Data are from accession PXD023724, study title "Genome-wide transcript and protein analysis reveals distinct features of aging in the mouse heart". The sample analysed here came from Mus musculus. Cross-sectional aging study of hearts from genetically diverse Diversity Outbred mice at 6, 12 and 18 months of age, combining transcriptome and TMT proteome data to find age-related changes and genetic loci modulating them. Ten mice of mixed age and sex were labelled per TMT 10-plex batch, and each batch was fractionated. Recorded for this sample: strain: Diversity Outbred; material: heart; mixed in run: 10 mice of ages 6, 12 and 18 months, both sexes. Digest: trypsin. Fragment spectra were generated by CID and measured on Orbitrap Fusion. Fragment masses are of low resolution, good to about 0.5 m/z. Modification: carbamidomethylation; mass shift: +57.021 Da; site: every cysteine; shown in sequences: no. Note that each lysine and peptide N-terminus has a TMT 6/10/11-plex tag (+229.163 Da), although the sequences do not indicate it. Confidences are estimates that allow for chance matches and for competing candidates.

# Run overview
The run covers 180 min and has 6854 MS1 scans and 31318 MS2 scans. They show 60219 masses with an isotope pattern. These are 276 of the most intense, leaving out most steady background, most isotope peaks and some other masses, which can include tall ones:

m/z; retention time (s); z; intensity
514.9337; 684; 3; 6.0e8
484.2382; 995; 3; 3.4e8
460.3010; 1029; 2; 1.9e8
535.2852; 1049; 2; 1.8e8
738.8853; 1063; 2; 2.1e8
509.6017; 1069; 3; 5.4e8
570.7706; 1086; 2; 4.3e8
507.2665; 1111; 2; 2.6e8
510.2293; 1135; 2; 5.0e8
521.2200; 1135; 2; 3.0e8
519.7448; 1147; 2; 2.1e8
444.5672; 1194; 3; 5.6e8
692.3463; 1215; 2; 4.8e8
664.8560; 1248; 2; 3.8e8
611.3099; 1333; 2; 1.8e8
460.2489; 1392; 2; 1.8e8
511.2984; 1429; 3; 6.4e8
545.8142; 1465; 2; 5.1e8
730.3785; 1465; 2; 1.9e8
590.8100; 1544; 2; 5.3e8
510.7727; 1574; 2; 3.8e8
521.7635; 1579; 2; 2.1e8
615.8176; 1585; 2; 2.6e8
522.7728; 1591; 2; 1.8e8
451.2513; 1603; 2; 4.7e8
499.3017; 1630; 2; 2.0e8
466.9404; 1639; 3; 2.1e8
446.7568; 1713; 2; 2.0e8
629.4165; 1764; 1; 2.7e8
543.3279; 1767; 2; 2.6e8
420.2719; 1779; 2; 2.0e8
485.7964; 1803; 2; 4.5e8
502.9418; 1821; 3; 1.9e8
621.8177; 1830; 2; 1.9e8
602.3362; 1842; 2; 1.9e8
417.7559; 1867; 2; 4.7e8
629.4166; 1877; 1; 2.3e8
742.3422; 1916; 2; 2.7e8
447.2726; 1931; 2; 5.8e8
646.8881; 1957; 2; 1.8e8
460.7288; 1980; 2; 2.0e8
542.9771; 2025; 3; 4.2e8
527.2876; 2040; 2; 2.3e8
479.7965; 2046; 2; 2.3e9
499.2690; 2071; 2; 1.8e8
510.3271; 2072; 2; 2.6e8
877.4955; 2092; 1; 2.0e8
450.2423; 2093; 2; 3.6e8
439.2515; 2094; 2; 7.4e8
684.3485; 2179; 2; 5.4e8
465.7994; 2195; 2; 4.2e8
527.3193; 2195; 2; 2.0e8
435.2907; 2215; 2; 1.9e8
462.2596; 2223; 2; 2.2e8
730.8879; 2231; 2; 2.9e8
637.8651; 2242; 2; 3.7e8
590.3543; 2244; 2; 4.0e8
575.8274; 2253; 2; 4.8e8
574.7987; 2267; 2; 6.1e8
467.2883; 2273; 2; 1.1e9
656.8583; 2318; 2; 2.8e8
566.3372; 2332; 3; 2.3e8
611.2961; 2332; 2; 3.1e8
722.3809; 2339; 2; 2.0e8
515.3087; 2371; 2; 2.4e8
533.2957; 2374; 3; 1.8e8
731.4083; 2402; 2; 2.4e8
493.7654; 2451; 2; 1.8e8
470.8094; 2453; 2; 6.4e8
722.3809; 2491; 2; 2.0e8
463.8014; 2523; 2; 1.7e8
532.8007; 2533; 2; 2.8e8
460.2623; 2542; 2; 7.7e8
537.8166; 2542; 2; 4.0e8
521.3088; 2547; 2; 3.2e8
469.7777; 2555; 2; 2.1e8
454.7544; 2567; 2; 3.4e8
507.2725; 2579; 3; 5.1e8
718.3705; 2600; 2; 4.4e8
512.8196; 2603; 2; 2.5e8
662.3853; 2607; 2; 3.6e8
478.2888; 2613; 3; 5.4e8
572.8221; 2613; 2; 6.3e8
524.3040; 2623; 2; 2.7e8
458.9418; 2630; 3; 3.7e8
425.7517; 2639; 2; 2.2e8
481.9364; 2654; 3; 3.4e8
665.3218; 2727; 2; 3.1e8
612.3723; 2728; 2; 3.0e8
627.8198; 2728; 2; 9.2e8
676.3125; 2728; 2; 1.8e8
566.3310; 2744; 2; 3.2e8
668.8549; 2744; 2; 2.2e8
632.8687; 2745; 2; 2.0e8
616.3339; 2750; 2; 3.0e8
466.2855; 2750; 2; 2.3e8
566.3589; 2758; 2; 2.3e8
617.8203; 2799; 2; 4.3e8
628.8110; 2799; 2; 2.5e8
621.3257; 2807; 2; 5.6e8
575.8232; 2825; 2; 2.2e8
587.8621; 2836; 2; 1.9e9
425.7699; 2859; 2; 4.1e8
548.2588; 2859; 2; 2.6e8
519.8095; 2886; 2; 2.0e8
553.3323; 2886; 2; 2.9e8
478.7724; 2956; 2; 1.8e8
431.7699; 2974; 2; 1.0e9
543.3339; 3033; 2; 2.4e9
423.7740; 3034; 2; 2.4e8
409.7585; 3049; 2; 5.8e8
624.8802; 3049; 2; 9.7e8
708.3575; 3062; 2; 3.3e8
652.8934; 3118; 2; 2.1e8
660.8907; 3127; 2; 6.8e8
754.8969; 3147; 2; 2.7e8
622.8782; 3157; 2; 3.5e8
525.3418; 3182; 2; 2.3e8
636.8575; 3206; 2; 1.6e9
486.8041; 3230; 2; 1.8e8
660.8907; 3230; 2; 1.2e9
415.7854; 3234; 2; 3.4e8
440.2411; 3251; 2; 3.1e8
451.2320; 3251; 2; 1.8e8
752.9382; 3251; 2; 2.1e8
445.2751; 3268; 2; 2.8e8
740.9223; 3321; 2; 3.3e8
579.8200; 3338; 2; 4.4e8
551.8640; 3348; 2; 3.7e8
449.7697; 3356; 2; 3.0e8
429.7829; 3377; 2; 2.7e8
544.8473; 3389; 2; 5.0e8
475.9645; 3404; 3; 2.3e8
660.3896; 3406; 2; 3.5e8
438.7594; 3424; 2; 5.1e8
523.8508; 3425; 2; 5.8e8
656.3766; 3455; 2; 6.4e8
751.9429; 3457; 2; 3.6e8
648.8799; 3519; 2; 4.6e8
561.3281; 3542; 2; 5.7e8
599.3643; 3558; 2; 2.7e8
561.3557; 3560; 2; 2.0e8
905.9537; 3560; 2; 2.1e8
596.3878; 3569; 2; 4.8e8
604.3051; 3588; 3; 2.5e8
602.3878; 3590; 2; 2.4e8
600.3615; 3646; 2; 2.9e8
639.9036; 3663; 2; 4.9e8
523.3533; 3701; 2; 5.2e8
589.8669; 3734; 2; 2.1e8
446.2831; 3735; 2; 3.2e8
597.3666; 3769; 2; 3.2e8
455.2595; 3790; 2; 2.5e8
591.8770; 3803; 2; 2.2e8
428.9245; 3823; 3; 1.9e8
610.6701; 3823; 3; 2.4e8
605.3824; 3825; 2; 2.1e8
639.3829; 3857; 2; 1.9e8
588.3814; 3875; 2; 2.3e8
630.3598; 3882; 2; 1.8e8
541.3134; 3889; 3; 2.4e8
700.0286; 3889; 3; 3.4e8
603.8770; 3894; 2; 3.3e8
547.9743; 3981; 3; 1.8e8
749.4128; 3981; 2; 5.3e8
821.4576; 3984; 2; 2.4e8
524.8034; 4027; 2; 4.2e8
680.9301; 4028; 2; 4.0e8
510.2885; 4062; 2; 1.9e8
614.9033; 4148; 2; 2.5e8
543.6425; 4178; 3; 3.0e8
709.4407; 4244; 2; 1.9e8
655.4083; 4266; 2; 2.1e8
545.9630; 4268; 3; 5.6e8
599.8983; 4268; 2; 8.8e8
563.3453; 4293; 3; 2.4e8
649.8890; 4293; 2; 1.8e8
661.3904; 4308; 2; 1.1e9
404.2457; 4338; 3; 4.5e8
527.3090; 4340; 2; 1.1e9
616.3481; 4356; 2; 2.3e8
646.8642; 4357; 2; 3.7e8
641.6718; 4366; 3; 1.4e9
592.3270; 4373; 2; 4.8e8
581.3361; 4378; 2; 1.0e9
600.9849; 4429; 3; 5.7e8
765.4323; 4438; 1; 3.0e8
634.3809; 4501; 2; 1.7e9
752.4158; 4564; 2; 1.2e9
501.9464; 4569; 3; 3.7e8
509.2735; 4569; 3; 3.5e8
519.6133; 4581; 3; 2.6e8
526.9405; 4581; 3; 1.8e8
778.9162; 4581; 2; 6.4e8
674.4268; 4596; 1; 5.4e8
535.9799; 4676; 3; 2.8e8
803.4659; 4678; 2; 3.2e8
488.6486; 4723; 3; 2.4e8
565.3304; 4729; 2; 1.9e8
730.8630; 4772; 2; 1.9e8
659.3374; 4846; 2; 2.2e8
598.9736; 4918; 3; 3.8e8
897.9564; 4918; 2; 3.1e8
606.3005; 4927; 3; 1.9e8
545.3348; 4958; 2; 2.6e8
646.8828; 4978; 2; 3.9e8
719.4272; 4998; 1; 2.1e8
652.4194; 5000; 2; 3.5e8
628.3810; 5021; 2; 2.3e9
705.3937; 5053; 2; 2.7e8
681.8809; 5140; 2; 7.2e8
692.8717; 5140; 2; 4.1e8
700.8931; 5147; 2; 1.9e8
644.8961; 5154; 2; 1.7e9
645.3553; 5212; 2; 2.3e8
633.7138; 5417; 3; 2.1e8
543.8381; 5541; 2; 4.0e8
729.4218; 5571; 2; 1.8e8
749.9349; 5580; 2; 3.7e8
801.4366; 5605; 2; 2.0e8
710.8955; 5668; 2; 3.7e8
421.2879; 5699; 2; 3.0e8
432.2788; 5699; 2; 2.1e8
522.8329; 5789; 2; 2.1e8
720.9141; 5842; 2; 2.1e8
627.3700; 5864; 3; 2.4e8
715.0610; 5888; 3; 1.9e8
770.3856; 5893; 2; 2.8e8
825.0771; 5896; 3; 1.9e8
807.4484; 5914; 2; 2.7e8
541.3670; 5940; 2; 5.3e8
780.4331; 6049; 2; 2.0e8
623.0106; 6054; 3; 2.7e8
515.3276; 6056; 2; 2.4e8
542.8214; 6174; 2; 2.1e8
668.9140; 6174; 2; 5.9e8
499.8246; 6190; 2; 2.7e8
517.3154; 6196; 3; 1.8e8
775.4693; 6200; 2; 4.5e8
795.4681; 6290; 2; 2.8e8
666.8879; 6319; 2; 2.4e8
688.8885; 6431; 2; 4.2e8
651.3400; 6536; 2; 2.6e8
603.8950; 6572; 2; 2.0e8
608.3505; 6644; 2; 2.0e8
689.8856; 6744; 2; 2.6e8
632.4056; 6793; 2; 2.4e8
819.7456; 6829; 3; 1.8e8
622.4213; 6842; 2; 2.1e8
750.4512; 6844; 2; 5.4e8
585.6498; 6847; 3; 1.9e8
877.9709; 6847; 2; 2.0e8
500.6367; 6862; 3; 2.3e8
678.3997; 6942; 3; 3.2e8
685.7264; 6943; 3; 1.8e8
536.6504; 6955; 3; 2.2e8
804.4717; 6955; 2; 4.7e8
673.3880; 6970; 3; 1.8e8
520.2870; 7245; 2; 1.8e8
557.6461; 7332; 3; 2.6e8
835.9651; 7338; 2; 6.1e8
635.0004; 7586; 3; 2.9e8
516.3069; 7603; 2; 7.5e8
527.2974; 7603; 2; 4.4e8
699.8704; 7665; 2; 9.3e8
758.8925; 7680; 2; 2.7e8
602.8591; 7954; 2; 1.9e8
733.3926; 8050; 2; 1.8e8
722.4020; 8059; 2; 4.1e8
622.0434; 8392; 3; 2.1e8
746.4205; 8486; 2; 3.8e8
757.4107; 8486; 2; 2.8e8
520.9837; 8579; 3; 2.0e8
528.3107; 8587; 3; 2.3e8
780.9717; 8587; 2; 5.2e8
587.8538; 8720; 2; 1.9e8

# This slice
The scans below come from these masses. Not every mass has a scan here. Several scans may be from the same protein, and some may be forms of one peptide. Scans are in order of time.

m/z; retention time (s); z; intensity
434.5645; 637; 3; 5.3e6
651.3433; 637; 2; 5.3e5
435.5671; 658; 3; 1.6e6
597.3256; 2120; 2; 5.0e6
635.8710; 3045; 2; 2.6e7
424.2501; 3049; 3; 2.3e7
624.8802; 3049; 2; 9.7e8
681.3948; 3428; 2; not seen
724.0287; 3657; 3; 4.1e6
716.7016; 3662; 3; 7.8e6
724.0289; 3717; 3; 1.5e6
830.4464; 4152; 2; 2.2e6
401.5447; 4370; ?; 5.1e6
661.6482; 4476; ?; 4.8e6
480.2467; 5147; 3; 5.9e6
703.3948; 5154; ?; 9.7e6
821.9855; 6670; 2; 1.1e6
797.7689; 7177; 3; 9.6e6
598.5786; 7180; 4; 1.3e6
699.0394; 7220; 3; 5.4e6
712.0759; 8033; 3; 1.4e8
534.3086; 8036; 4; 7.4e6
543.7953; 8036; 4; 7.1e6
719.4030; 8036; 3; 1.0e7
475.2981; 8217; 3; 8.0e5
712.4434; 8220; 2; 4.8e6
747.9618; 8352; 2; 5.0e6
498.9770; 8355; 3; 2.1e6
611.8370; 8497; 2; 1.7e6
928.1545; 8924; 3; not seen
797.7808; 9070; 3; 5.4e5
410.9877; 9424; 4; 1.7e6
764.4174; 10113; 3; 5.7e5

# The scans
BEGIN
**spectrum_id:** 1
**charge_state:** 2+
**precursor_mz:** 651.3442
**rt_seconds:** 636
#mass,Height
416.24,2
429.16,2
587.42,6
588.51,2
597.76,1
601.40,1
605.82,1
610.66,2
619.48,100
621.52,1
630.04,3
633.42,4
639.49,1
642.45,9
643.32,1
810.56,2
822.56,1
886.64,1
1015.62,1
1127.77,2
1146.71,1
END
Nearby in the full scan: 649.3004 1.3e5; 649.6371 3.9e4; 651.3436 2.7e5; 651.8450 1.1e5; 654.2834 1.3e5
Sequence: GETALHM[Oxidation]AAR [strong]
From: Ankyrin-2 (Ank2, Q8C8R3) (or a close relative)
Identified fragments: 642.45 (precursor-H2O²⁺)

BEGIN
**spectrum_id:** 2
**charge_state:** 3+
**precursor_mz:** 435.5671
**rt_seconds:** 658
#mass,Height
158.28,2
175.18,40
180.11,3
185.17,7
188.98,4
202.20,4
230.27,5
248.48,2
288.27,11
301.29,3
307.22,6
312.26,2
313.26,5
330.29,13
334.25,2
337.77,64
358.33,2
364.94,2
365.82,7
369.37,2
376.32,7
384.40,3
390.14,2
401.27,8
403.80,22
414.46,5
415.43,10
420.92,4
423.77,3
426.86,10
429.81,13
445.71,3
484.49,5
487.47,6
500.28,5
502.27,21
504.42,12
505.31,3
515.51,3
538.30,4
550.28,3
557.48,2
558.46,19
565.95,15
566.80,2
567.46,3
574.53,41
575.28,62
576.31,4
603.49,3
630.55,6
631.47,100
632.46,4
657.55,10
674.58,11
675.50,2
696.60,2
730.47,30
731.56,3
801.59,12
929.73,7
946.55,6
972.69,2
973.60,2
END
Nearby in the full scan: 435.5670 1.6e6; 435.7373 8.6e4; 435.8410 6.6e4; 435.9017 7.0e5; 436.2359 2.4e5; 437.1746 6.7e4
Sequence: M[Oxidation]TETAQK plus a sodium ion in place of a proton (+21.982 Da), site not determined [strong]
From: F-BAR domain only protein 2 (Fcho2, Q3UQN2)
Identified fragments: 575.28 (y3) | 730.47 (b4) | 558.46 (y3-NH3) | 429.81 (precursor-H2O³⁺) | 504.42 (y2) | 801.59 (b5) | 288.27 (y3²⁺) | 376.32 (y1) | 414.46 (y5²⁺) | 576.31 (y3 isotope) | 505.31 (y2 isotope) | 731.56 (b4 isotope) | 557.48 (y3-H2O) | 358.33 (y1-H2O)

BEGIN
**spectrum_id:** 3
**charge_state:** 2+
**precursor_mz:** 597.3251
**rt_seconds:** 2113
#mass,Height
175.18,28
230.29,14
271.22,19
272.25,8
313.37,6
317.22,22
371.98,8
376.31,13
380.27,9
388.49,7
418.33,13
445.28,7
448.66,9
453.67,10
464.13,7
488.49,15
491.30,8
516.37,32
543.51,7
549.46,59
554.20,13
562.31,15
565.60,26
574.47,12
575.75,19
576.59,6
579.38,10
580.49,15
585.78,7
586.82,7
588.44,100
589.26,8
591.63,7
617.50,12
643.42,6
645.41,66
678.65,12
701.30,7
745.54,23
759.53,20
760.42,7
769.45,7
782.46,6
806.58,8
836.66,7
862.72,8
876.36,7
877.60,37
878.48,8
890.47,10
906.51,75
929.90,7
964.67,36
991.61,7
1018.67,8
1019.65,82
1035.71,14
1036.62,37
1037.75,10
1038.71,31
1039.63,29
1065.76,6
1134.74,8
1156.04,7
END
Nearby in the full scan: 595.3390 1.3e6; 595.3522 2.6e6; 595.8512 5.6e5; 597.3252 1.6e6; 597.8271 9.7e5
Sequence: SAQENFLR [very strong]
From: Xin actin-binding repeat-containing protein 2 (Xirp2, Q4U4S6)
Identified fragments: 588.44 (precursor-H2O²⁺) | 1019.65 (b7) | 906.51 (b6) | 645.41 (b4) | 549.46 (y4) | 877.60 (y7) | 516.37 (b3) | 175.18 (y1) | 317.22 (b1) | 759.53 (b5) | 271.22 (y2-NH3) | 488.49 (a3) | 418.33 (y3-NH3) | 878.48 (y7 isotope) | 806.58 (y6) | 760.42 (b5 isotope) | 388.49 (b2) | 991.61 (a7)

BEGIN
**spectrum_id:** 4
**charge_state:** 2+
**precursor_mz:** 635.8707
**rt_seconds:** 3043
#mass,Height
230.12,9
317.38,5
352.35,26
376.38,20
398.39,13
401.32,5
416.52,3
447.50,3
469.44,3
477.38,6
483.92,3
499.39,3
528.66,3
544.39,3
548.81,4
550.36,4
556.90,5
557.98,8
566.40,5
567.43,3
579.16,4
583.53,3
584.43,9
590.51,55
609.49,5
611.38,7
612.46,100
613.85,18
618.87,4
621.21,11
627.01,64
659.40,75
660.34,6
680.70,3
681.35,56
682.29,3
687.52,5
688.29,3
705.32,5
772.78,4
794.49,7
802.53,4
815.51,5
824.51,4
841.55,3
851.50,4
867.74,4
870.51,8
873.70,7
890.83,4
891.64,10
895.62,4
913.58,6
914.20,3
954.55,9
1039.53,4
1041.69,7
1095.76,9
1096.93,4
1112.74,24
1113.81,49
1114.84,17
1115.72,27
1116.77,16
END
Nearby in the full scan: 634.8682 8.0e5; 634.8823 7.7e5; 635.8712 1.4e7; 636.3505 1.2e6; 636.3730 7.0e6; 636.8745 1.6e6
Sequence: SLNDITK with a sodium ion in place of a proton (+21.982 Da) (unlocalised) [strong]
From: ATP synthase peripheral stalk subunit OSCP, mitochondrial (Atp5po, Q9DB20)
Identified fragments: 627.01 (precursor-H2O²⁺) | 681.35 (b4) | 590.51 (y3) | 376.38 (y1) | 954.55 (y6) | 794.49 (b5) | 477.38 (y2) | 317.38 (b1) | 895.62 (b6) | 824.51 (y5-NH3) | 841.55 (y5) | 682.29 (b4 isotope) | 544.39 (b3)

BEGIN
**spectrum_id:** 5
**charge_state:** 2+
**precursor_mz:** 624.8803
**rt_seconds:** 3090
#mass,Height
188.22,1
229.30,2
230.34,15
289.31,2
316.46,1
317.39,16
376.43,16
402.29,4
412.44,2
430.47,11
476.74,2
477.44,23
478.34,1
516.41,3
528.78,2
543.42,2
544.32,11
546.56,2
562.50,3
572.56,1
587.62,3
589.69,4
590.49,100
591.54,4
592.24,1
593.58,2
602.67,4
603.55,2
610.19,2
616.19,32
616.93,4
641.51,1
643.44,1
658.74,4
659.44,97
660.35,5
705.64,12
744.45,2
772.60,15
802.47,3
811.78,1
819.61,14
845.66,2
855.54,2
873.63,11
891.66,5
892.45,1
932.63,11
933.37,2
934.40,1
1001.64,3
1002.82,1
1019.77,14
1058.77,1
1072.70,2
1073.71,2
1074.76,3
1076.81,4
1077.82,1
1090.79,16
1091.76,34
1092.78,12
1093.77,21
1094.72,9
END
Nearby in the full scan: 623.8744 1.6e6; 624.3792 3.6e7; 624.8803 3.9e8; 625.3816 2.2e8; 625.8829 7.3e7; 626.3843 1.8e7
Against scan 4, the neutral mass is about 21.98 Da lighter. Shared peaks include that scan's b1, b3, y1, y2 and y3. Moved by the same mass: scan 4's b4 to 659.44, b5 to 772.60, b6 to 873.63, y5 to 819.61, y6 to 932.63.
Sequence: SLNDITK [very strong]
From: ATP synthase peripheral stalk subunit OSCP, mitochondrial (Atp5po, Q9DB20)
Identified fragments: 590.49 (y3) | 659.44 (b4) | 616.19 (precursor-H2O²⁺) | 477.44 (y2) | 376.43 (y1) | 317.39 (b1) | 772.60 (b5) | 819.61 (y5) | 705.64 (y4) | 932.63 (y6) | 430.47 (b2) | 544.32 (b3) | 873.63 (b6) | 660.35 (b4 isotope) | 591.54 (y3 isotope) | 402.29 (a2) | 516.41 (a3) | 412.44 (b2-H2O) | 289.31 (a1) | 478.34 (y2 isotope)

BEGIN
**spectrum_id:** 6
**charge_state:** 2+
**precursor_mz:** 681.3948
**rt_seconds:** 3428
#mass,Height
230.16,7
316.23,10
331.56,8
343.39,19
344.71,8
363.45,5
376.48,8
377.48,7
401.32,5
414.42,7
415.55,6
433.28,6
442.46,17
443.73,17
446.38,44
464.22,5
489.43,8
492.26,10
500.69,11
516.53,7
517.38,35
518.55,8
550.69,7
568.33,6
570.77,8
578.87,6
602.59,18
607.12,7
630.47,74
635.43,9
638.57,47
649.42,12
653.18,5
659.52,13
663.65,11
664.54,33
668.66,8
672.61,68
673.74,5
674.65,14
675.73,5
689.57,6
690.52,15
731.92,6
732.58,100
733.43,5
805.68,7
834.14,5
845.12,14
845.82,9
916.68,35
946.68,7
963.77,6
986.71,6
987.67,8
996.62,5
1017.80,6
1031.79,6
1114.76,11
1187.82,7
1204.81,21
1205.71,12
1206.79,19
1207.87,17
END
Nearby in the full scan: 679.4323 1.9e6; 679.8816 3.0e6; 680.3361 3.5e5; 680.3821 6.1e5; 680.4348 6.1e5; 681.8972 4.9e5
Sequence: TDALPMQK [very strong]
From: Metalloendopeptidase OMA1, mitochondrial (Oma1, Q9D8H7)
Identified fragments: 732.58 (y4) | 630.47 (b4) | 672.61 (precursor-H2O²⁺) | 446.38 (b2) | 916.68 (y6) | 517.38 (b3) | 635.43 (y3) | 489.43 (a3) | 518.55 (b3 isotope) | 376.48 (y1) | 516.53 (y7²⁺) | 986.71 (b7) | 1031.79 (y7) | 733.43 (y4 isotope)

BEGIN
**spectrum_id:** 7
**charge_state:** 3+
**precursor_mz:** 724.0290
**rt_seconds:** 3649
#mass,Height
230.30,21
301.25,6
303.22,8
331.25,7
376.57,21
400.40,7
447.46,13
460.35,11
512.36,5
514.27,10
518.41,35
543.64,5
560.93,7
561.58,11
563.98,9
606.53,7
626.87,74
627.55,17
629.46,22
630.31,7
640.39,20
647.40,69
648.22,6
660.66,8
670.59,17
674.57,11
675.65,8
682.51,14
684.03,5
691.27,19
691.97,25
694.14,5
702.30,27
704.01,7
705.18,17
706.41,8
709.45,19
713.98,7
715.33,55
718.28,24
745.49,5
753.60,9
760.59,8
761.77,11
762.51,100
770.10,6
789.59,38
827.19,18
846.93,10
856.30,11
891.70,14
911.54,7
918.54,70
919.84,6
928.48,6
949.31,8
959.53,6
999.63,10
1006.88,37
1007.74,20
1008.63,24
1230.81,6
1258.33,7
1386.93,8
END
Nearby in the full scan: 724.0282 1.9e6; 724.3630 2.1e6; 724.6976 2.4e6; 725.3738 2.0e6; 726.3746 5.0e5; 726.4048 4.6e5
Sequence: TETVEEPLEEDEAAK, carrying a sodium ion in place of a proton (+21.982 Da) at an undetermined site [strong]
From: Endoplasmin (Hsp90b1, P08113)
Identified fragments: 762.51 (y5) | 626.87 (y9²⁺) | 918.54 (b6) | 647.40 (y4) | 789.59 (b5) | 518.41 (y3) | 718.28 (precursor-H2O³⁺) | 629.46 (y4-H2O) | 376.57 (y1) | 640.39 (b9²⁺) | 691.27 (y10²⁺) | 827.19 (b12²⁺) | 705.18 (b10²⁺) | 891.70 (y6) | 682.51 (y10-H2O²⁺) | 447.46 (y2) | 561.58 (b3) | 460.35 (b2) | 856.30 (y13²⁺) | 753.60 (b11-H2O²⁺) | 660.66 (b4) | 303.22 (a1) | 331.25 (b1) | 911.54 (y14-H2O²⁺) | 630.31 (y4-H2O isotope) | 648.22 (y4 isotope) | 745.49 (y5-NH3)

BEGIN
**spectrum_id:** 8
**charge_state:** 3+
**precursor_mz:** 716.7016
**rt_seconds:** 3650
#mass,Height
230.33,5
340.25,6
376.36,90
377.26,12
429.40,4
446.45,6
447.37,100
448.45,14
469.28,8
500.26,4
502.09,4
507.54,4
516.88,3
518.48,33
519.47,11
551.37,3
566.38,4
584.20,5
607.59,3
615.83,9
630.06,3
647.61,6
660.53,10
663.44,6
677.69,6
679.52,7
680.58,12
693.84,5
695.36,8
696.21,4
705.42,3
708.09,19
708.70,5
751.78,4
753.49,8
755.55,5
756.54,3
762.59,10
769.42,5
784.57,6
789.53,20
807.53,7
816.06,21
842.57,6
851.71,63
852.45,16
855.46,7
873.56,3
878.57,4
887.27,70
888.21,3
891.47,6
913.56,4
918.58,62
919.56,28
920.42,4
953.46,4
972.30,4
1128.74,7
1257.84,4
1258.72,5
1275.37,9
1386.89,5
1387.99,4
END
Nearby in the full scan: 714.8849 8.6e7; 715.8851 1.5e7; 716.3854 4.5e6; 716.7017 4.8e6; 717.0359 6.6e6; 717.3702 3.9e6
Compared with scan 7, this peptide measures about 21.98 Da lighter. Shared peaks include that scan's b5, b6, y1, y2, y3, y4, y5 and y6. Moved by the same mass, divided by the ion's charge: scan 7's b12²⁺ to 816.06, y9²⁺ to 615.83, y10²⁺ to 680.58.
Sequence: TETVEEPLEEDEAAK [very strong]
From: Endoplasmin (Hsp90b1, P08113)
Identified fragments: 447.37 (y2) | 376.36 (y1) | 887.27 (b14²⁺) | 851.71 (b13²⁺) | 918.58 (b6) | 518.48 (y3) | 919.56 (b6 isotope) | 816.06 (b12²⁺) | 789.53 (b5) | 448.45 (y2 isotope) | 377.26 (y1 isotope) | 680.58 (y10²⁺) | 519.47 (y3 isotope) | 660.53 (b4) | 762.59 (y5) | 615.83 (y9²⁺) | 1128.74 (b8) | 842.57 (b13-H2O²⁺) | 891.47 (y6) | 446.45 (y6²⁺) | 647.61 (y4) | 1386.89 (b10) | 1257.84 (b9) | 1387.99 (b10 isotope) | 429.40 (y2-H2O) | 873.56 (y6-H2O)

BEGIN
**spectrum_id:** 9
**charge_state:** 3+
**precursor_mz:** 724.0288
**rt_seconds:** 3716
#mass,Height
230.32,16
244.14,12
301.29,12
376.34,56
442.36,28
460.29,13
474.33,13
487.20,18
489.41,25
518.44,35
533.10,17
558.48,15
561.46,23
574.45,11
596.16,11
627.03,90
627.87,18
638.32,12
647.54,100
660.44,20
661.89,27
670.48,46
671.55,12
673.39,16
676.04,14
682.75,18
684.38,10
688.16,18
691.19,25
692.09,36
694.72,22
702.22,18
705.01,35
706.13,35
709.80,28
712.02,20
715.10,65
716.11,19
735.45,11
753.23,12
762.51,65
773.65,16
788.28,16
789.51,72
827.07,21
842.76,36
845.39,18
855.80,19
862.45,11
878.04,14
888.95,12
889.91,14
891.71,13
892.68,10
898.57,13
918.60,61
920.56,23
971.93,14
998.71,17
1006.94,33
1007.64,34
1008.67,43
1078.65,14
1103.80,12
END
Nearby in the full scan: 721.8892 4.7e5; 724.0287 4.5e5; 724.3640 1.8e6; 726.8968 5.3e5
The same precursor as scan 7. A modification may sit on another residue here, which would move the fragments between the two sites. The peaks in common include scan 7's b6, b10²⁺, b12²⁺, y1, y3, y4, y5 and y9²⁺.
Sequence: TETVEEPLEEDEAAK and a sodium ion in place of a proton (+21.982 Da), position not fixed by the fragments [strong]
From: Endoplasmin (Hsp90b1, P08113)
Identified fragments: 647.54 (y4) | 627.03 (y9²⁺) | 789.51 (b5) | 762.51 (y5) | 918.60 (b6) | 376.34 (y1) | 705.01 (b10²⁺) | 518.44 (y3) | 442.36 (b2-H2O) | 561.46 (b3) | 920.56 (y14²⁺) | 827.07 (b12²⁺) | 660.44 (b4) | 460.29 (b2) | 888.95 (b14-H2O²⁺) | 862.45 (b13²⁺)

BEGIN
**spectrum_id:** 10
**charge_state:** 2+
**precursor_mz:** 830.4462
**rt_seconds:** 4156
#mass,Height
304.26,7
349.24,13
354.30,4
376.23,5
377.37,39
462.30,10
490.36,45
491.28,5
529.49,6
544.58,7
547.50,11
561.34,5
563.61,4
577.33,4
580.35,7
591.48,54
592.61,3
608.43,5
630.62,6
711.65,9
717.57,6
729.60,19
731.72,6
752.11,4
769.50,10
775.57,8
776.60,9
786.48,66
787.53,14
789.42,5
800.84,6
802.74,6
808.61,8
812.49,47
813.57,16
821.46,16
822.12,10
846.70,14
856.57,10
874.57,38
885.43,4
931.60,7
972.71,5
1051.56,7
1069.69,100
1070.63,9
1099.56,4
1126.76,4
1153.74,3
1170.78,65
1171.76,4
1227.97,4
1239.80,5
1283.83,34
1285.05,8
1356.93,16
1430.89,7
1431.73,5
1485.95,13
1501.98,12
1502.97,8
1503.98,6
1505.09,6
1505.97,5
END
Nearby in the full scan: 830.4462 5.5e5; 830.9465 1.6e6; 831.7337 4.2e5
Sequence: FITPSVPQQEER [very strong]
From: Coiled-coil domain-containing protein 141 (Ccdc141, E9Q8Q6)
Identified fragments: 1069.69 (y9) | 786.48 (y6) | 1170.78 (y10) | 591.48 (b3) | 490.36 (b2) | 377.37 (b1) | 874.57 (b6) | 1283.83 (y11) | 1356.93 (b10) | 821.46 (precursor-H2O²⁺) | 787.53 (y6 isotope) | 846.70 (a6) | 349.24 (a1) | 1485.95 (b11) | 769.50 (y6-NH3) | 856.57 (b6-H2O) | 1070.63 (y9 isotope) | 775.57 (b5) | 304.26 (y2) | 1051.56 (y9-H2O) | 972.71 (y8) | 561.34 (y4) | 491.28 (b2 isotope) | 563.61 (a3) | 1227.97 (b9) | 1171.76 (y10 isotope) | 592.61 (b3 isotope) | 1153.74 (y10-NH3)

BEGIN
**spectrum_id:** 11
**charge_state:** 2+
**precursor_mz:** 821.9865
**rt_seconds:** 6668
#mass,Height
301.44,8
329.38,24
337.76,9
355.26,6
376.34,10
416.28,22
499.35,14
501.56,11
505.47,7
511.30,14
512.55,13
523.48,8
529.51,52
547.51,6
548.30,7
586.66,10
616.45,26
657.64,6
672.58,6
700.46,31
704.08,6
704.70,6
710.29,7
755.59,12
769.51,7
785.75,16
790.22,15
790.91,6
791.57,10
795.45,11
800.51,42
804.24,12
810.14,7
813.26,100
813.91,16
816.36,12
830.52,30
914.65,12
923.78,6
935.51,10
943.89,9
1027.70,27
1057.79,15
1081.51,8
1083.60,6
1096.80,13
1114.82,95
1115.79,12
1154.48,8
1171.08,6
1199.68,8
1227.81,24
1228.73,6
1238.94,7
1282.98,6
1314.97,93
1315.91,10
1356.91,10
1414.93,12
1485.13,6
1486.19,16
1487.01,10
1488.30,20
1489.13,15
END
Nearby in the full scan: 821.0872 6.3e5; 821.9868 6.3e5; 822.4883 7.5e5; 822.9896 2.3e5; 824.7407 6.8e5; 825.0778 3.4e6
Sequence: VSIGNITLSPAVSR [very strong]
From: F-BAR domain only protein 2 (Fcho2, Q3UQN2)
Identified fragments: 813.26 (precursor-H2O²⁺) | 1114.82 (y11 or b9) | 1314.97 (y13) | 529.51 (y5 or b3) | 700.46 (b5) | 830.52 (y8) | 1027.70 (b8) | 616.45 (y6) | 1227.81 (y12) | 329.38 (b1) | 416.28 (b2) | 785.75 (a6) | 1057.79 (y10) | 511.30 (b3-H2O or y5-H2O) | 1096.80 (b9-H2O or y11-H2O) | 914.65 (b7) | 501.56 (a3) | 795.45 (b6-H2O) | 1315.91 (y13 isotope) | 586.66 (b4) | 943.89 (y9) | 301.44 (a1) | 672.58 (a5) | 1228.73 (y12 isotope) | 1282.98 (b11)

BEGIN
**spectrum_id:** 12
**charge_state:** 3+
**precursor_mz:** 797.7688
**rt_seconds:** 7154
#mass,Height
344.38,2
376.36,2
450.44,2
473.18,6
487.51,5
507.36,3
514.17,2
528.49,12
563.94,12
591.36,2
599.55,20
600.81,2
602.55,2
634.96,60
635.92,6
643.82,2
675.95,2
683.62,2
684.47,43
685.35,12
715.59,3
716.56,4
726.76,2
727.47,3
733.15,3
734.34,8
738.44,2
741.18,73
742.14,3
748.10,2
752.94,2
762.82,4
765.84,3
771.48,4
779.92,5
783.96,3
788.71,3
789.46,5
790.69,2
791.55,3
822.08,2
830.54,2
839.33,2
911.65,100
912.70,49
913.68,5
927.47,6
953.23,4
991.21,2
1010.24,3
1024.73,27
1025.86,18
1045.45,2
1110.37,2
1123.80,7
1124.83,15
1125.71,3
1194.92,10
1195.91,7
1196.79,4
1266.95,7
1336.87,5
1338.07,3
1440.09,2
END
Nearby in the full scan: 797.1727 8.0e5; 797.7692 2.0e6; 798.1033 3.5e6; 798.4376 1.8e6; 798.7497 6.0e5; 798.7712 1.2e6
Sequence: NYPEGHQAAAVLPVLDLAQR [very strong]
From: NADH dehydrogenase [ubiquinone] flavoprotein 2, mitochondrial (Ndufv2, Q9D6J6)
Identified fragments: 911.65 (y8) | 741.18 (b12²⁺) | 634.96 (b10²⁺) | 912.70 (y8 isotope) | 684.47 (b11²⁺) | 1024.73 (y9) | 599.55 (b9²⁺) | 1025.86 (y9 isotope) | 563.94 (b8²⁺) | 528.49 (b7²⁺) | 1194.92 (y11) | 1123.80 (y10) | 1195.91 (y11 isotope) | 927.47 (b6) | 1336.87 (y13) | 487.51 (y4) | 789.46 (b13²⁺) | 953.23 (b16²⁺) | 733.15 (y14²⁺) | 715.59 (y6) | 507.36 (b2) | 344.38 (b1) | 602.55 (y5)

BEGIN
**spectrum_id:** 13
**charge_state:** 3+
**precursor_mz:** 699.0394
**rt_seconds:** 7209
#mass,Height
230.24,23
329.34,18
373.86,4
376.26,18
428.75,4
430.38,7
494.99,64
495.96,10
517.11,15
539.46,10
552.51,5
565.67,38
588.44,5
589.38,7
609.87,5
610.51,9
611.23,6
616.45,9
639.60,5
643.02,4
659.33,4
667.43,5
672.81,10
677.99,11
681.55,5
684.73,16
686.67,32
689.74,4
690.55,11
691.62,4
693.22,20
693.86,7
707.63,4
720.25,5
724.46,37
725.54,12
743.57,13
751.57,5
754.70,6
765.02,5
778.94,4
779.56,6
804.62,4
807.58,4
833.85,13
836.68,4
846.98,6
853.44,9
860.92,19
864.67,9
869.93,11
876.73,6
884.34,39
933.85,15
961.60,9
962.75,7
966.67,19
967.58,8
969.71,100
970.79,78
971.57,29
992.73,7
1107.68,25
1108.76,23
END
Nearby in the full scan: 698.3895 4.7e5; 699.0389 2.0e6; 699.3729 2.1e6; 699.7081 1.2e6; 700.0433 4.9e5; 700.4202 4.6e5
Sequence: VTSAYLQDIENAYK and a sodium ion in place of a proton (+21.982 Da), position not fixed by the fragments [strong]
From: NADH dehydrogenase [ubiquinone] 1 alpha subcomplex subunit 10, mitochondrial (Ndufa10, Q99LC3)
Identified fragments: 494.99 (y6²⁺) | 884.34 (y13²⁺) | 724.46 (y4) | 686.67 (b10²⁺) | 1107.68 (b8) | 693.22 (precursor-H2O³⁺) | 860.92 (b13²⁺) | 329.34 (b1) | 376.26 (y1) | 517.11 (b3) | 743.57 (b11²⁺) | 833.85 (y12²⁺) | 725.54 (y4 isotope) | 672.81 (y9²⁺) | 539.46 (y2) | 864.67 (b6) | 610.51 (y3) | 616.45 (y8²⁺) | 430.38 (b2) | 992.73 (b7) | 754.70 (y10²⁺) | 751.57 (b5) | 552.51 (y7²⁺) | 588.44 (b4) | 778.94 (b12²⁺)

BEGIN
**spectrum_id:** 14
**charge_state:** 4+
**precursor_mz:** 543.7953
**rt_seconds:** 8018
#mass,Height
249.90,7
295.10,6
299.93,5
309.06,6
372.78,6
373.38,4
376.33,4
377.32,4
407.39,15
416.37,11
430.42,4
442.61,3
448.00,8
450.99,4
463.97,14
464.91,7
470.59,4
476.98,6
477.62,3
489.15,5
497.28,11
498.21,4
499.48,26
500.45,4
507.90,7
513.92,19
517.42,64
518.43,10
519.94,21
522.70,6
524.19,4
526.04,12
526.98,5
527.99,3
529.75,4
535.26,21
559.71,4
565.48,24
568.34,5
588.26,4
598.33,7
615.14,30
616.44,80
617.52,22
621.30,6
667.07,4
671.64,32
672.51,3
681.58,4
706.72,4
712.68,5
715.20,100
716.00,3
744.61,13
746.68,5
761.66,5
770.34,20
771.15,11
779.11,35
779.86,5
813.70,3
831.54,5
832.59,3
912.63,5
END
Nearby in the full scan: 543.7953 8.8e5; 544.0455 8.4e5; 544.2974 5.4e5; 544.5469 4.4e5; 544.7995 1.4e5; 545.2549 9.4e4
Sequence: ISSVQSIVPALEIANAHR plus a calcium ion in place of two protons (+37.947 Da), site not determined [strong]
From: 60 kDa heat shock protein, mitochondrial (Hspd1, P63038)
Identified fragments: 715.20 (y13²⁺) | 616.44 (b4) | 517.42 (b3) | 779.11 (y14²⁺) | 671.64 (y12²⁺) | 615.14 (y11²⁺) | 499.48 (b3-H2O) | 565.48 (y10²⁺) | 617.52 (b4 isotope) | 519.94 (y14³⁺) | 744.61 (b5) | 497.28 (y4) | 518.43 (b3 isotope) | 448.00 (y12³⁺) | 568.34 (y5) | 831.54 (b6) | 500.45 (b3-H2O isotope) | 498.21 (y4 isotope) | 430.42 (b2) | 681.58 (y6) | 832.59 (b6 isotope)

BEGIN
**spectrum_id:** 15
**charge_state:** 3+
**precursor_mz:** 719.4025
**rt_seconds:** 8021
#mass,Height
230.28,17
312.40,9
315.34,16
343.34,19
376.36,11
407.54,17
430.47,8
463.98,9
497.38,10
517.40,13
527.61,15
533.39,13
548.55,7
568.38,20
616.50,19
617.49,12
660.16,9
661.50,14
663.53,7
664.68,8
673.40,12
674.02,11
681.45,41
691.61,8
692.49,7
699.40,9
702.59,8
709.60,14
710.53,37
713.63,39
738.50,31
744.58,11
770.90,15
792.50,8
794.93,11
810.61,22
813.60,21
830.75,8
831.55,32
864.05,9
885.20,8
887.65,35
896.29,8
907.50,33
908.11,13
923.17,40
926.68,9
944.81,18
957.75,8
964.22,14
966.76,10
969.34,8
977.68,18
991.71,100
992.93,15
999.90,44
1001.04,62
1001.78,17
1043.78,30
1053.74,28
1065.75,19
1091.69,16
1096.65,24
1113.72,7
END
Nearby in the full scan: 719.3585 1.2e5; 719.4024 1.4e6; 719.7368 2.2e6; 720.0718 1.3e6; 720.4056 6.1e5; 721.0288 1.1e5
Sequence: no confident match

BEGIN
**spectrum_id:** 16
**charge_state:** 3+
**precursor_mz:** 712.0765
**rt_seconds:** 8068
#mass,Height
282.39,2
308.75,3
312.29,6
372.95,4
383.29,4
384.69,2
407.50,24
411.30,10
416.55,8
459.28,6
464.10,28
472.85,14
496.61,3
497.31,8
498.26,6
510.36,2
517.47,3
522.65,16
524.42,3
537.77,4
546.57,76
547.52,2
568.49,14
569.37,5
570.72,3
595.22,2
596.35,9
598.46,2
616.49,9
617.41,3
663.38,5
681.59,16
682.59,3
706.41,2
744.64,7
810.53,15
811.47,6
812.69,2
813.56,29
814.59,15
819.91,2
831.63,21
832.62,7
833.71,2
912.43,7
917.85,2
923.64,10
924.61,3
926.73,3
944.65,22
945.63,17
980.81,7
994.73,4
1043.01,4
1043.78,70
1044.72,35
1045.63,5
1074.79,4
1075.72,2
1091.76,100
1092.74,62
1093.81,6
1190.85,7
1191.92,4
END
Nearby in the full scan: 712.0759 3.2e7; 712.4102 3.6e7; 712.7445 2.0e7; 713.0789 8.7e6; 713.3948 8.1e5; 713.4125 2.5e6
Compared with scan 14, this peptide measures about 37.94 Da lighter. The peaks in common include scan 14's b3, b4, b5, b6, y4, y5 and y6. Moved by the same mass, divided by the ion's charge: scan 14's y10²⁺ to 546.57.
Sequence: ISSVQSIVPALEIANAHR [very strong]
From: 60 kDa heat shock protein, mitochondrial (Hspd1, P63038)
Identified fragments: 1091.76 (y10) | 546.57 (y10²⁺) | 1043.78 (b8) | 1092.74 (y10 isotope) | 1044.72 (b8 isotope) | 813.56 (b6-H2O) | 944.65 (b7) | 831.63 (b6) | 945.63 (b7 isotope) | 522.65 (b8²⁺) | 681.59 (y6) | 810.53 (y7) | 568.49 (y5) | 472.85 (b7²⁺) | 923.64 (y8) | 616.49 (b4) | 497.31 (y4) | 980.81 (b17²⁺) | 1190.85 (y11) | 832.62 (b6 isotope) | 744.64 (b5) | 811.47 (y7 isotope) | 312.29 (y2) | 569.37 (y5 isotope) | 994.73 (y9) | 1191.92 (y11 isotope) | 383.29 (y3) | 617.41 (b4 isotope) | 682.59 (y6 isotope) | 924.61 (y8 isotope) | 517.47 (b3) | 926.73 (b7-H2O)

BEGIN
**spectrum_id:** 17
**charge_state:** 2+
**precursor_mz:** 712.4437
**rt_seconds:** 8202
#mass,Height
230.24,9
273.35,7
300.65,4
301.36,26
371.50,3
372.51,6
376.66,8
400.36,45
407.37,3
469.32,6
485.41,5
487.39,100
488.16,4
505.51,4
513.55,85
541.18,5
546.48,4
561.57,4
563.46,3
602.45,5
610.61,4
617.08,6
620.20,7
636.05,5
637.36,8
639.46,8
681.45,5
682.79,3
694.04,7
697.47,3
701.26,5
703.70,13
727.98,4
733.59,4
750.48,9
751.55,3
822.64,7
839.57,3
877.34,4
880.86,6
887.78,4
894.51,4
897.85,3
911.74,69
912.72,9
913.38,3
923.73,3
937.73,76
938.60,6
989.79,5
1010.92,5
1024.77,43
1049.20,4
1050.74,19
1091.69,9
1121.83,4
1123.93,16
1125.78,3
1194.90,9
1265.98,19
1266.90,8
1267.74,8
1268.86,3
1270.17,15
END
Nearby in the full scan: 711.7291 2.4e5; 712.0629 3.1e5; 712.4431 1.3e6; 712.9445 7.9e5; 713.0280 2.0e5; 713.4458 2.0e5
Compared with scan 12, this peptide measures about 967.41 Da lighter. Shared peaks include scan 12's y4, y5, y8, y9 and y10.
Sequence: AVLPVLDLAQR [very strong]
From: NADH dehydrogenase [ubiquinone] flavoprotein 2, mitochondrial (Ndufv2, Q9D6J6)
Identified fragments: 487.39 (y4) | 513.55 (b3) | 937.73 (b7) | 911.74 (y8) | 400.36 (b2) | 1024.77 (y9) | 301.36 (b1) | 1050.74 (b8) | 1123.93 (y10) | 703.70 (precursor-H2O²⁺) | 912.72 (y8 isotope) | 822.64 (b6) | 273.35 (a1) | 372.51 (a2) | 469.32 (y4-H2O) | 938.60 (b7 isotope) | 602.45 (y5) | 485.41 (a3) | 610.61 (b4) | 1121.83 (b9) | 697.47 (y6-H2O)

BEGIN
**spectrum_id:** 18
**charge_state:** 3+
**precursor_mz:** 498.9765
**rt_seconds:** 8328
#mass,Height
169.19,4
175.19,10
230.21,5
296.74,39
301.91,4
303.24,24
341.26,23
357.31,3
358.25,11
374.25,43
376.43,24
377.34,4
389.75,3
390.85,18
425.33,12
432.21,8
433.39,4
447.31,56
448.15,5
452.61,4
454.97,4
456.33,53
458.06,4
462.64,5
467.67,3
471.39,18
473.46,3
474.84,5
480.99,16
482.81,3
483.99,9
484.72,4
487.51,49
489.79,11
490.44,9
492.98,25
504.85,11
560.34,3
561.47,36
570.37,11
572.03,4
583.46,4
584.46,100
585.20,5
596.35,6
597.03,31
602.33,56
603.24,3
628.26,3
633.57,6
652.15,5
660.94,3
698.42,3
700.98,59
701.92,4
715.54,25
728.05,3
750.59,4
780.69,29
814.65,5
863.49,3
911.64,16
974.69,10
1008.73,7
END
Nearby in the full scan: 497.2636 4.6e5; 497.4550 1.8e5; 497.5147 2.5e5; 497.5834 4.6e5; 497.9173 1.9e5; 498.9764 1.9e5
Against scan 17, this peptide measures about 71.03 Da heavier. The peaks in common include scan 17's y4, y5 and y8. Moved by the same mass: that scan's b2 to 471.39 (b3 here), b3 to 584.46 (b4 here), b7 to 1008.73 (b8 here).
Sequence: AAVLPVLDLAQR [very strong]
From: NADH dehydrogenase [ubiquinone] flavoprotein 2, mitochondrial (Ndufv2, Q9D6J6)
Identified fragments: 584.46 (b4) | 447.31 (b7²⁺) | 602.33 (y5) | 456.33 (y8²⁺) | 487.51 (y4) | 374.25 (y3) | 561.47 (b9²⁺) | 597.03 (b10²⁺) | 780.69 (b6) | 715.54 (y6) | 492.98 (precursor-H2O³⁺) | 303.24 (y2) | 341.26 (b5²⁺) | 471.39 (b3) | 390.85 (b6²⁺) | 911.64 (y8) | 504.85 (b8²⁺) | 358.25 (y6²⁺) | 175.19 (y1) | 1008.73 (b8) | 814.65 (y7) | 698.42 (y6-NH3) | 660.94 (b11²⁺) | 357.31 (y3-NH3) | 603.24 (y5 isotope)

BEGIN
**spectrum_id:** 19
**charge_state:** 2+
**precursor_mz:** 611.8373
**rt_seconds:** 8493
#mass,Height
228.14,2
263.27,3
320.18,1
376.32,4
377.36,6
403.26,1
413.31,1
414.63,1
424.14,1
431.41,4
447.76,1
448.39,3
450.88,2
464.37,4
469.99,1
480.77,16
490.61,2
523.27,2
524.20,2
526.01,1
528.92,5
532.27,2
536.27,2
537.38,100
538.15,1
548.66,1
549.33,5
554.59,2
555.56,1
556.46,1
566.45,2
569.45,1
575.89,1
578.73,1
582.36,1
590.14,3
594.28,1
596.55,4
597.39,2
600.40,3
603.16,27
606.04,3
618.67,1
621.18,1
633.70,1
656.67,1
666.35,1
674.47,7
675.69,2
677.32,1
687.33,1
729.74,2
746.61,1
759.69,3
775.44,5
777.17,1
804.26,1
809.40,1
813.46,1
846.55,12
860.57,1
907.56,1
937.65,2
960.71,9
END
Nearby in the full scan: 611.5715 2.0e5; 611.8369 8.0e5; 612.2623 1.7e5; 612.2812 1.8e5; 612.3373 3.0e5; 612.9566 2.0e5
Sequence: FSPLTANLM [very strong]
From: ATP synthase peripheral stalk subunit OSCP, mitochondrial (Atp5po, Q9DB20)
Identified fragments: 603.16 (precursor-H2O²⁺) | 846.55 (y8 or b6) | 960.71 (b7) | 674.47 (b4) | 775.44 (b5) | 549.33 (y5) | 431.41 (y4-NH3) | 464.37 (b2) | 263.27 (y2) | 448.39 (y4) | 532.27 (y5-NH3)

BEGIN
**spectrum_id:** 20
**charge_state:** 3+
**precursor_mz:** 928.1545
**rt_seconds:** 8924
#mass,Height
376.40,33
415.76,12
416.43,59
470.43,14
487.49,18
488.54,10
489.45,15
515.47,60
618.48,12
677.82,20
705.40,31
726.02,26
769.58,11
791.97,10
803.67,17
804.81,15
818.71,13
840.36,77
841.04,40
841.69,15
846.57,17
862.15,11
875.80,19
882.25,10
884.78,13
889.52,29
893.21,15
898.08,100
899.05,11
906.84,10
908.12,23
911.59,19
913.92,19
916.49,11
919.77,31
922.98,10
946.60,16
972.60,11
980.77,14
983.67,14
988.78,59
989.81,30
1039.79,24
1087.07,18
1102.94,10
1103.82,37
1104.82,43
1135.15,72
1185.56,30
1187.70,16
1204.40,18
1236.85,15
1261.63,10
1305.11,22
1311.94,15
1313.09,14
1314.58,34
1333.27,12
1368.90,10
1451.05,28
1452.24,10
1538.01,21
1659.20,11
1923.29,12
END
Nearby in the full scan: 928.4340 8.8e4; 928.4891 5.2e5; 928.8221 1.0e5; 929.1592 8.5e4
Sequence: GEVPCTVTTASPLDDAVLSELK and a sodium ion in place of a proton (+21.982 Da), position not fixed by the fragments [strong]
From: ATP synthase peripheral stalk subunit OSCP, mitochondrial (Atp5po, Q9DB20)
Identified fragments: 898.08 (b15²⁺) | 840.36 (b14²⁺) | 515.47 (b3) | 988.78 (y7) | 416.43 (b2) | 1103.82 (y8) | 376.40 (y1) | 705.40 (y4) | 989.81 (y7 isotope) | 1451.05 (y11) | 726.02 (y11²⁺) | 1039.79 (b18²⁺) | 1538.01 (y12) | 677.82 (y10²⁺) | 487.49 (a3) | 1204.40 (b21²⁺) | 846.57 (y14-H2O²⁺) | 489.45 (y2) | 818.71 (y5) | 618.48 (y3) | 972.60 (b7) | 769.58 (y12²⁺) | 1452.24 (y11 isotope)

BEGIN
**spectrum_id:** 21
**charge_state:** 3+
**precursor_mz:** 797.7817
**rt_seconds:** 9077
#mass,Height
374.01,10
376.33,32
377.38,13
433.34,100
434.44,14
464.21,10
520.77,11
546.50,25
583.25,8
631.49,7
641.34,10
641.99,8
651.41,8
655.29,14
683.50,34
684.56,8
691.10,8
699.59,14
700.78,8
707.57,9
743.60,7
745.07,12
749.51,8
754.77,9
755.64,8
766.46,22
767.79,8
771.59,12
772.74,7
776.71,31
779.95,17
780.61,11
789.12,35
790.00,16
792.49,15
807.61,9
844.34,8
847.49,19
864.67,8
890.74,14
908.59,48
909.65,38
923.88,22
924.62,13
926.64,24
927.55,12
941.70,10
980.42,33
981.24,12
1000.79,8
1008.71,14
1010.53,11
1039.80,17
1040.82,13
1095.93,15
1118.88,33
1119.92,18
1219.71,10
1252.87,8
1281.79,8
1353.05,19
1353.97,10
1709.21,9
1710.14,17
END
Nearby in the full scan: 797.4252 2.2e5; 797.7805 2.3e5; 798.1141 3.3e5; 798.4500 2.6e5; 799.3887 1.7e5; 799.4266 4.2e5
Sequence: SLFETTPLYAIQDHLGK [very strong]
From: Xin actin-binding repeat-containing protein 2 (Xirp2, Q4U4S6)
Identified fragments: 433.34 (y2) | 908.59 (b6) | 683.50 (y4) | 980.42 (b15²⁺) | 1118.88 (b8) | 376.33 (y1) | 546.50 (y3) | 926.64 (y6) | 923.88 (b14²⁺) | 1119.92 (b8 isotope) | 1039.80 (y7) | 434.44 (y2 isotope) | 1008.71 (b16²⁺) | 1040.82 (y7 isotope) | 927.55 (y6 isotope) | 780.61 (y5-H2O) | 641.34 (b9²⁺) | 807.61 (b5) | 1281.79 (b9) | 684.56 (y4 isotope)

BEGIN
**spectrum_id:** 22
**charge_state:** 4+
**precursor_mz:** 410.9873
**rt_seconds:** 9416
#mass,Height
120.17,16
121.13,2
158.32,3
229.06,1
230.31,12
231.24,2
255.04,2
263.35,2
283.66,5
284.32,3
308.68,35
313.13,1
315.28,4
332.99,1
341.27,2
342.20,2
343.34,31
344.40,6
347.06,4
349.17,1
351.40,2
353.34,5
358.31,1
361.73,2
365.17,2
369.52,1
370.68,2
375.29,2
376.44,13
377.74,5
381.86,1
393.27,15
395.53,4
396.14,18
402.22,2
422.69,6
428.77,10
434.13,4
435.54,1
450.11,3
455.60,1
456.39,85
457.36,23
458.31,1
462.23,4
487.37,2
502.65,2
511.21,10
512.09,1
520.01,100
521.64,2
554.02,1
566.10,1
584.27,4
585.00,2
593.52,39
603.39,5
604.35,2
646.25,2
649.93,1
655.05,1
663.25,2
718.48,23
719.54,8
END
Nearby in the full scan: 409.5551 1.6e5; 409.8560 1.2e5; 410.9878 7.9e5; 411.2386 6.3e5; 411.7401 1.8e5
Sequence: ILFDGIPLEK plus a calcium ion in place of two protons (+37.947 Da), site not determined [strong]
From: Methylmalonyl-CoA mutase, mitochondrial (Mmut, P16332)
Identified fragments: 520.01 (y7²⁺) | 456.39 (b2) | 593.52 (y8²⁺) | 343.34 (b1) | 718.48 (b4) | 457.36 (b2 isotope) | 120.17 (Imm-F) | 376.44 (y1) | 511.21 (y7-NH3²⁺ or y7-H2O²⁺) | 719.54 (b4 isotope) | 603.39 (b3) | 315.28 (a1) | 462.23 (y6²⁺) | 604.35 (b3 isotope)

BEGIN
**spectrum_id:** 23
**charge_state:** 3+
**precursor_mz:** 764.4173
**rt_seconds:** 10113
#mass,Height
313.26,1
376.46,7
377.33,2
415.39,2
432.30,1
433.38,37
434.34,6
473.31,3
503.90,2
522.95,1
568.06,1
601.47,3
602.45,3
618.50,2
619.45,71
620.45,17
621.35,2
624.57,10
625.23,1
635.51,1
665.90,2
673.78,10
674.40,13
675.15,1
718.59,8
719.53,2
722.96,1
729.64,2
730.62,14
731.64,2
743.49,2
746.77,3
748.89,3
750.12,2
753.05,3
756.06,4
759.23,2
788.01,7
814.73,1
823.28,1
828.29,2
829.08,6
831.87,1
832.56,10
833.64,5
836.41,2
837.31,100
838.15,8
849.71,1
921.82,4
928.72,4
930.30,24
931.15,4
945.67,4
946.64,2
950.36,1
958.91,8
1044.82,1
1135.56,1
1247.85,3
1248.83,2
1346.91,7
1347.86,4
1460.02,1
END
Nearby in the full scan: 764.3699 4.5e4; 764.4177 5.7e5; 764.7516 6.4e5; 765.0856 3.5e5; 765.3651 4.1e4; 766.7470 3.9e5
Sequence: no reliable match

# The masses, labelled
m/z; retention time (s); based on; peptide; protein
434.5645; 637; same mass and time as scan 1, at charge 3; GETALHM[Oxidation]AAR; Ank2 (or a close relative)
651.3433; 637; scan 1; GETALHM[Oxidation]AAR; Ank2 (or a close relative)
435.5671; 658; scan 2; M[Oxidation]TETAQK with a sodium ion in place of a proton (+21.982 Da); the site is not settled; Fcho2
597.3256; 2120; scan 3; SAQENFLR; Xirp2
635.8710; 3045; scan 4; SLNDITK plus a sodium ion in place of a proton (+21.982 Da), site not determined; Atp5po
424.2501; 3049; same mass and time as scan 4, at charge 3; SLNDITK with a sodium ion in place of a proton (+21.982 Da); the site is not settled; Atp5po
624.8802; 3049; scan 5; SLNDITK; Atp5po
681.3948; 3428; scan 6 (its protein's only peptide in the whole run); TDALPMQK; Oma1 (rests on one peptide)
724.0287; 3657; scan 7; TETVEEPLEEDEAAK, carrying a sodium ion in place of a proton (+21.982 Da) at an undetermined site; Hsp90b1
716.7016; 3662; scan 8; TETVEEPLEEDEAAK; Hsp90b1
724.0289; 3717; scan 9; TETVEEPLEEDEAAK and a sodium ion in place of a proton (+21.982 Da), position not fixed by the fragments; Hsp90b1
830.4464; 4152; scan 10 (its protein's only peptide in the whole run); FITPSVPQQEER; Ccdc141 (rests on one peptide)
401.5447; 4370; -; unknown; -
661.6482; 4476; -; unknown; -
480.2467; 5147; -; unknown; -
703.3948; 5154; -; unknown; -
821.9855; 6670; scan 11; VSIGNITLSPAVSR; Fcho2
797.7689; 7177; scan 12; NYPEGHQAAAVLPVLDLAQR; Ndufv2
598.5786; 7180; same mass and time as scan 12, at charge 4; NYPEGHQAAAVLPVLDLAQR; Ndufv2
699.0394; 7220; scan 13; VTSAYLQDIENAYK with a sodium ion in place of a proton (+21.982 Da) (unlocalised); Ndufa10
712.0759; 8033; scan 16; ISSVQSIVPALEIANAHR; Hspd1
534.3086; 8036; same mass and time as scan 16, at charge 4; ISSVQSIVPALEIANAHR; Hspd1
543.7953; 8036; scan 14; ISSVQSIVPALEIANAHR plus a calcium ion in place of two protons (+37.947 Da), site not determined; Hspd1
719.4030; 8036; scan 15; unknown; -
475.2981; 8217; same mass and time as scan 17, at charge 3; AVLPVLDLAQR; Ndufv2
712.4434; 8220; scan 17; AVLPVLDLAQR; Ndufv2
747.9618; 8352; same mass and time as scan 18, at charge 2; AAVLPVLDLAQR; Ndufv2
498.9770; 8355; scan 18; AAVLPVLDLAQR; Ndufv2
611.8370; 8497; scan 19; FSPLTANLM; Atp5po
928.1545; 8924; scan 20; GEVPCTVTTASPLDDAVLSELK, carrying a sodium ion in place of a proton (+21.982 Da) at an undetermined site; Atp5po
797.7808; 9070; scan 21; SLFETTPLYAIQDHLGK; Xirp2
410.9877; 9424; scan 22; ILFDGIPLEK, carrying a calcium ion in place of two protons (+37.947 Da) at an undetermined site; Mmut
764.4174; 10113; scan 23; unknown; -

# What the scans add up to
- Scans 2 and 11: 2 peptides of F-BAR domain only protein 2 (Fcho2, Q3UQN2). These scans cover residues 195-201 and 379-392 of its 809 residues.
- Scans 3 and 21: 2 peptides of Xin actin-binding repeat-containing protein 2 (Xirp2, Q4U4S6). These scans cover residues 144-151 and 753-769 of its 3784 residues.
- Scans 4, 5, 19 and 20: 3 peptides of ATP synthase peripheral stalk subunit OSCP, mitochondrial (Atp5po, Q9DB20). These scans cover residues 91-97, 101-109 and 137-158 of its 213 residues.
- Scans 12, 17 and 18: 3 peptides of NADH dehydrogenase [ubiquinone] flavoprotein 2, mitochondrial (Ndufv2, Q9D6J6). These scans cover residues 68-87 of its 248 residues.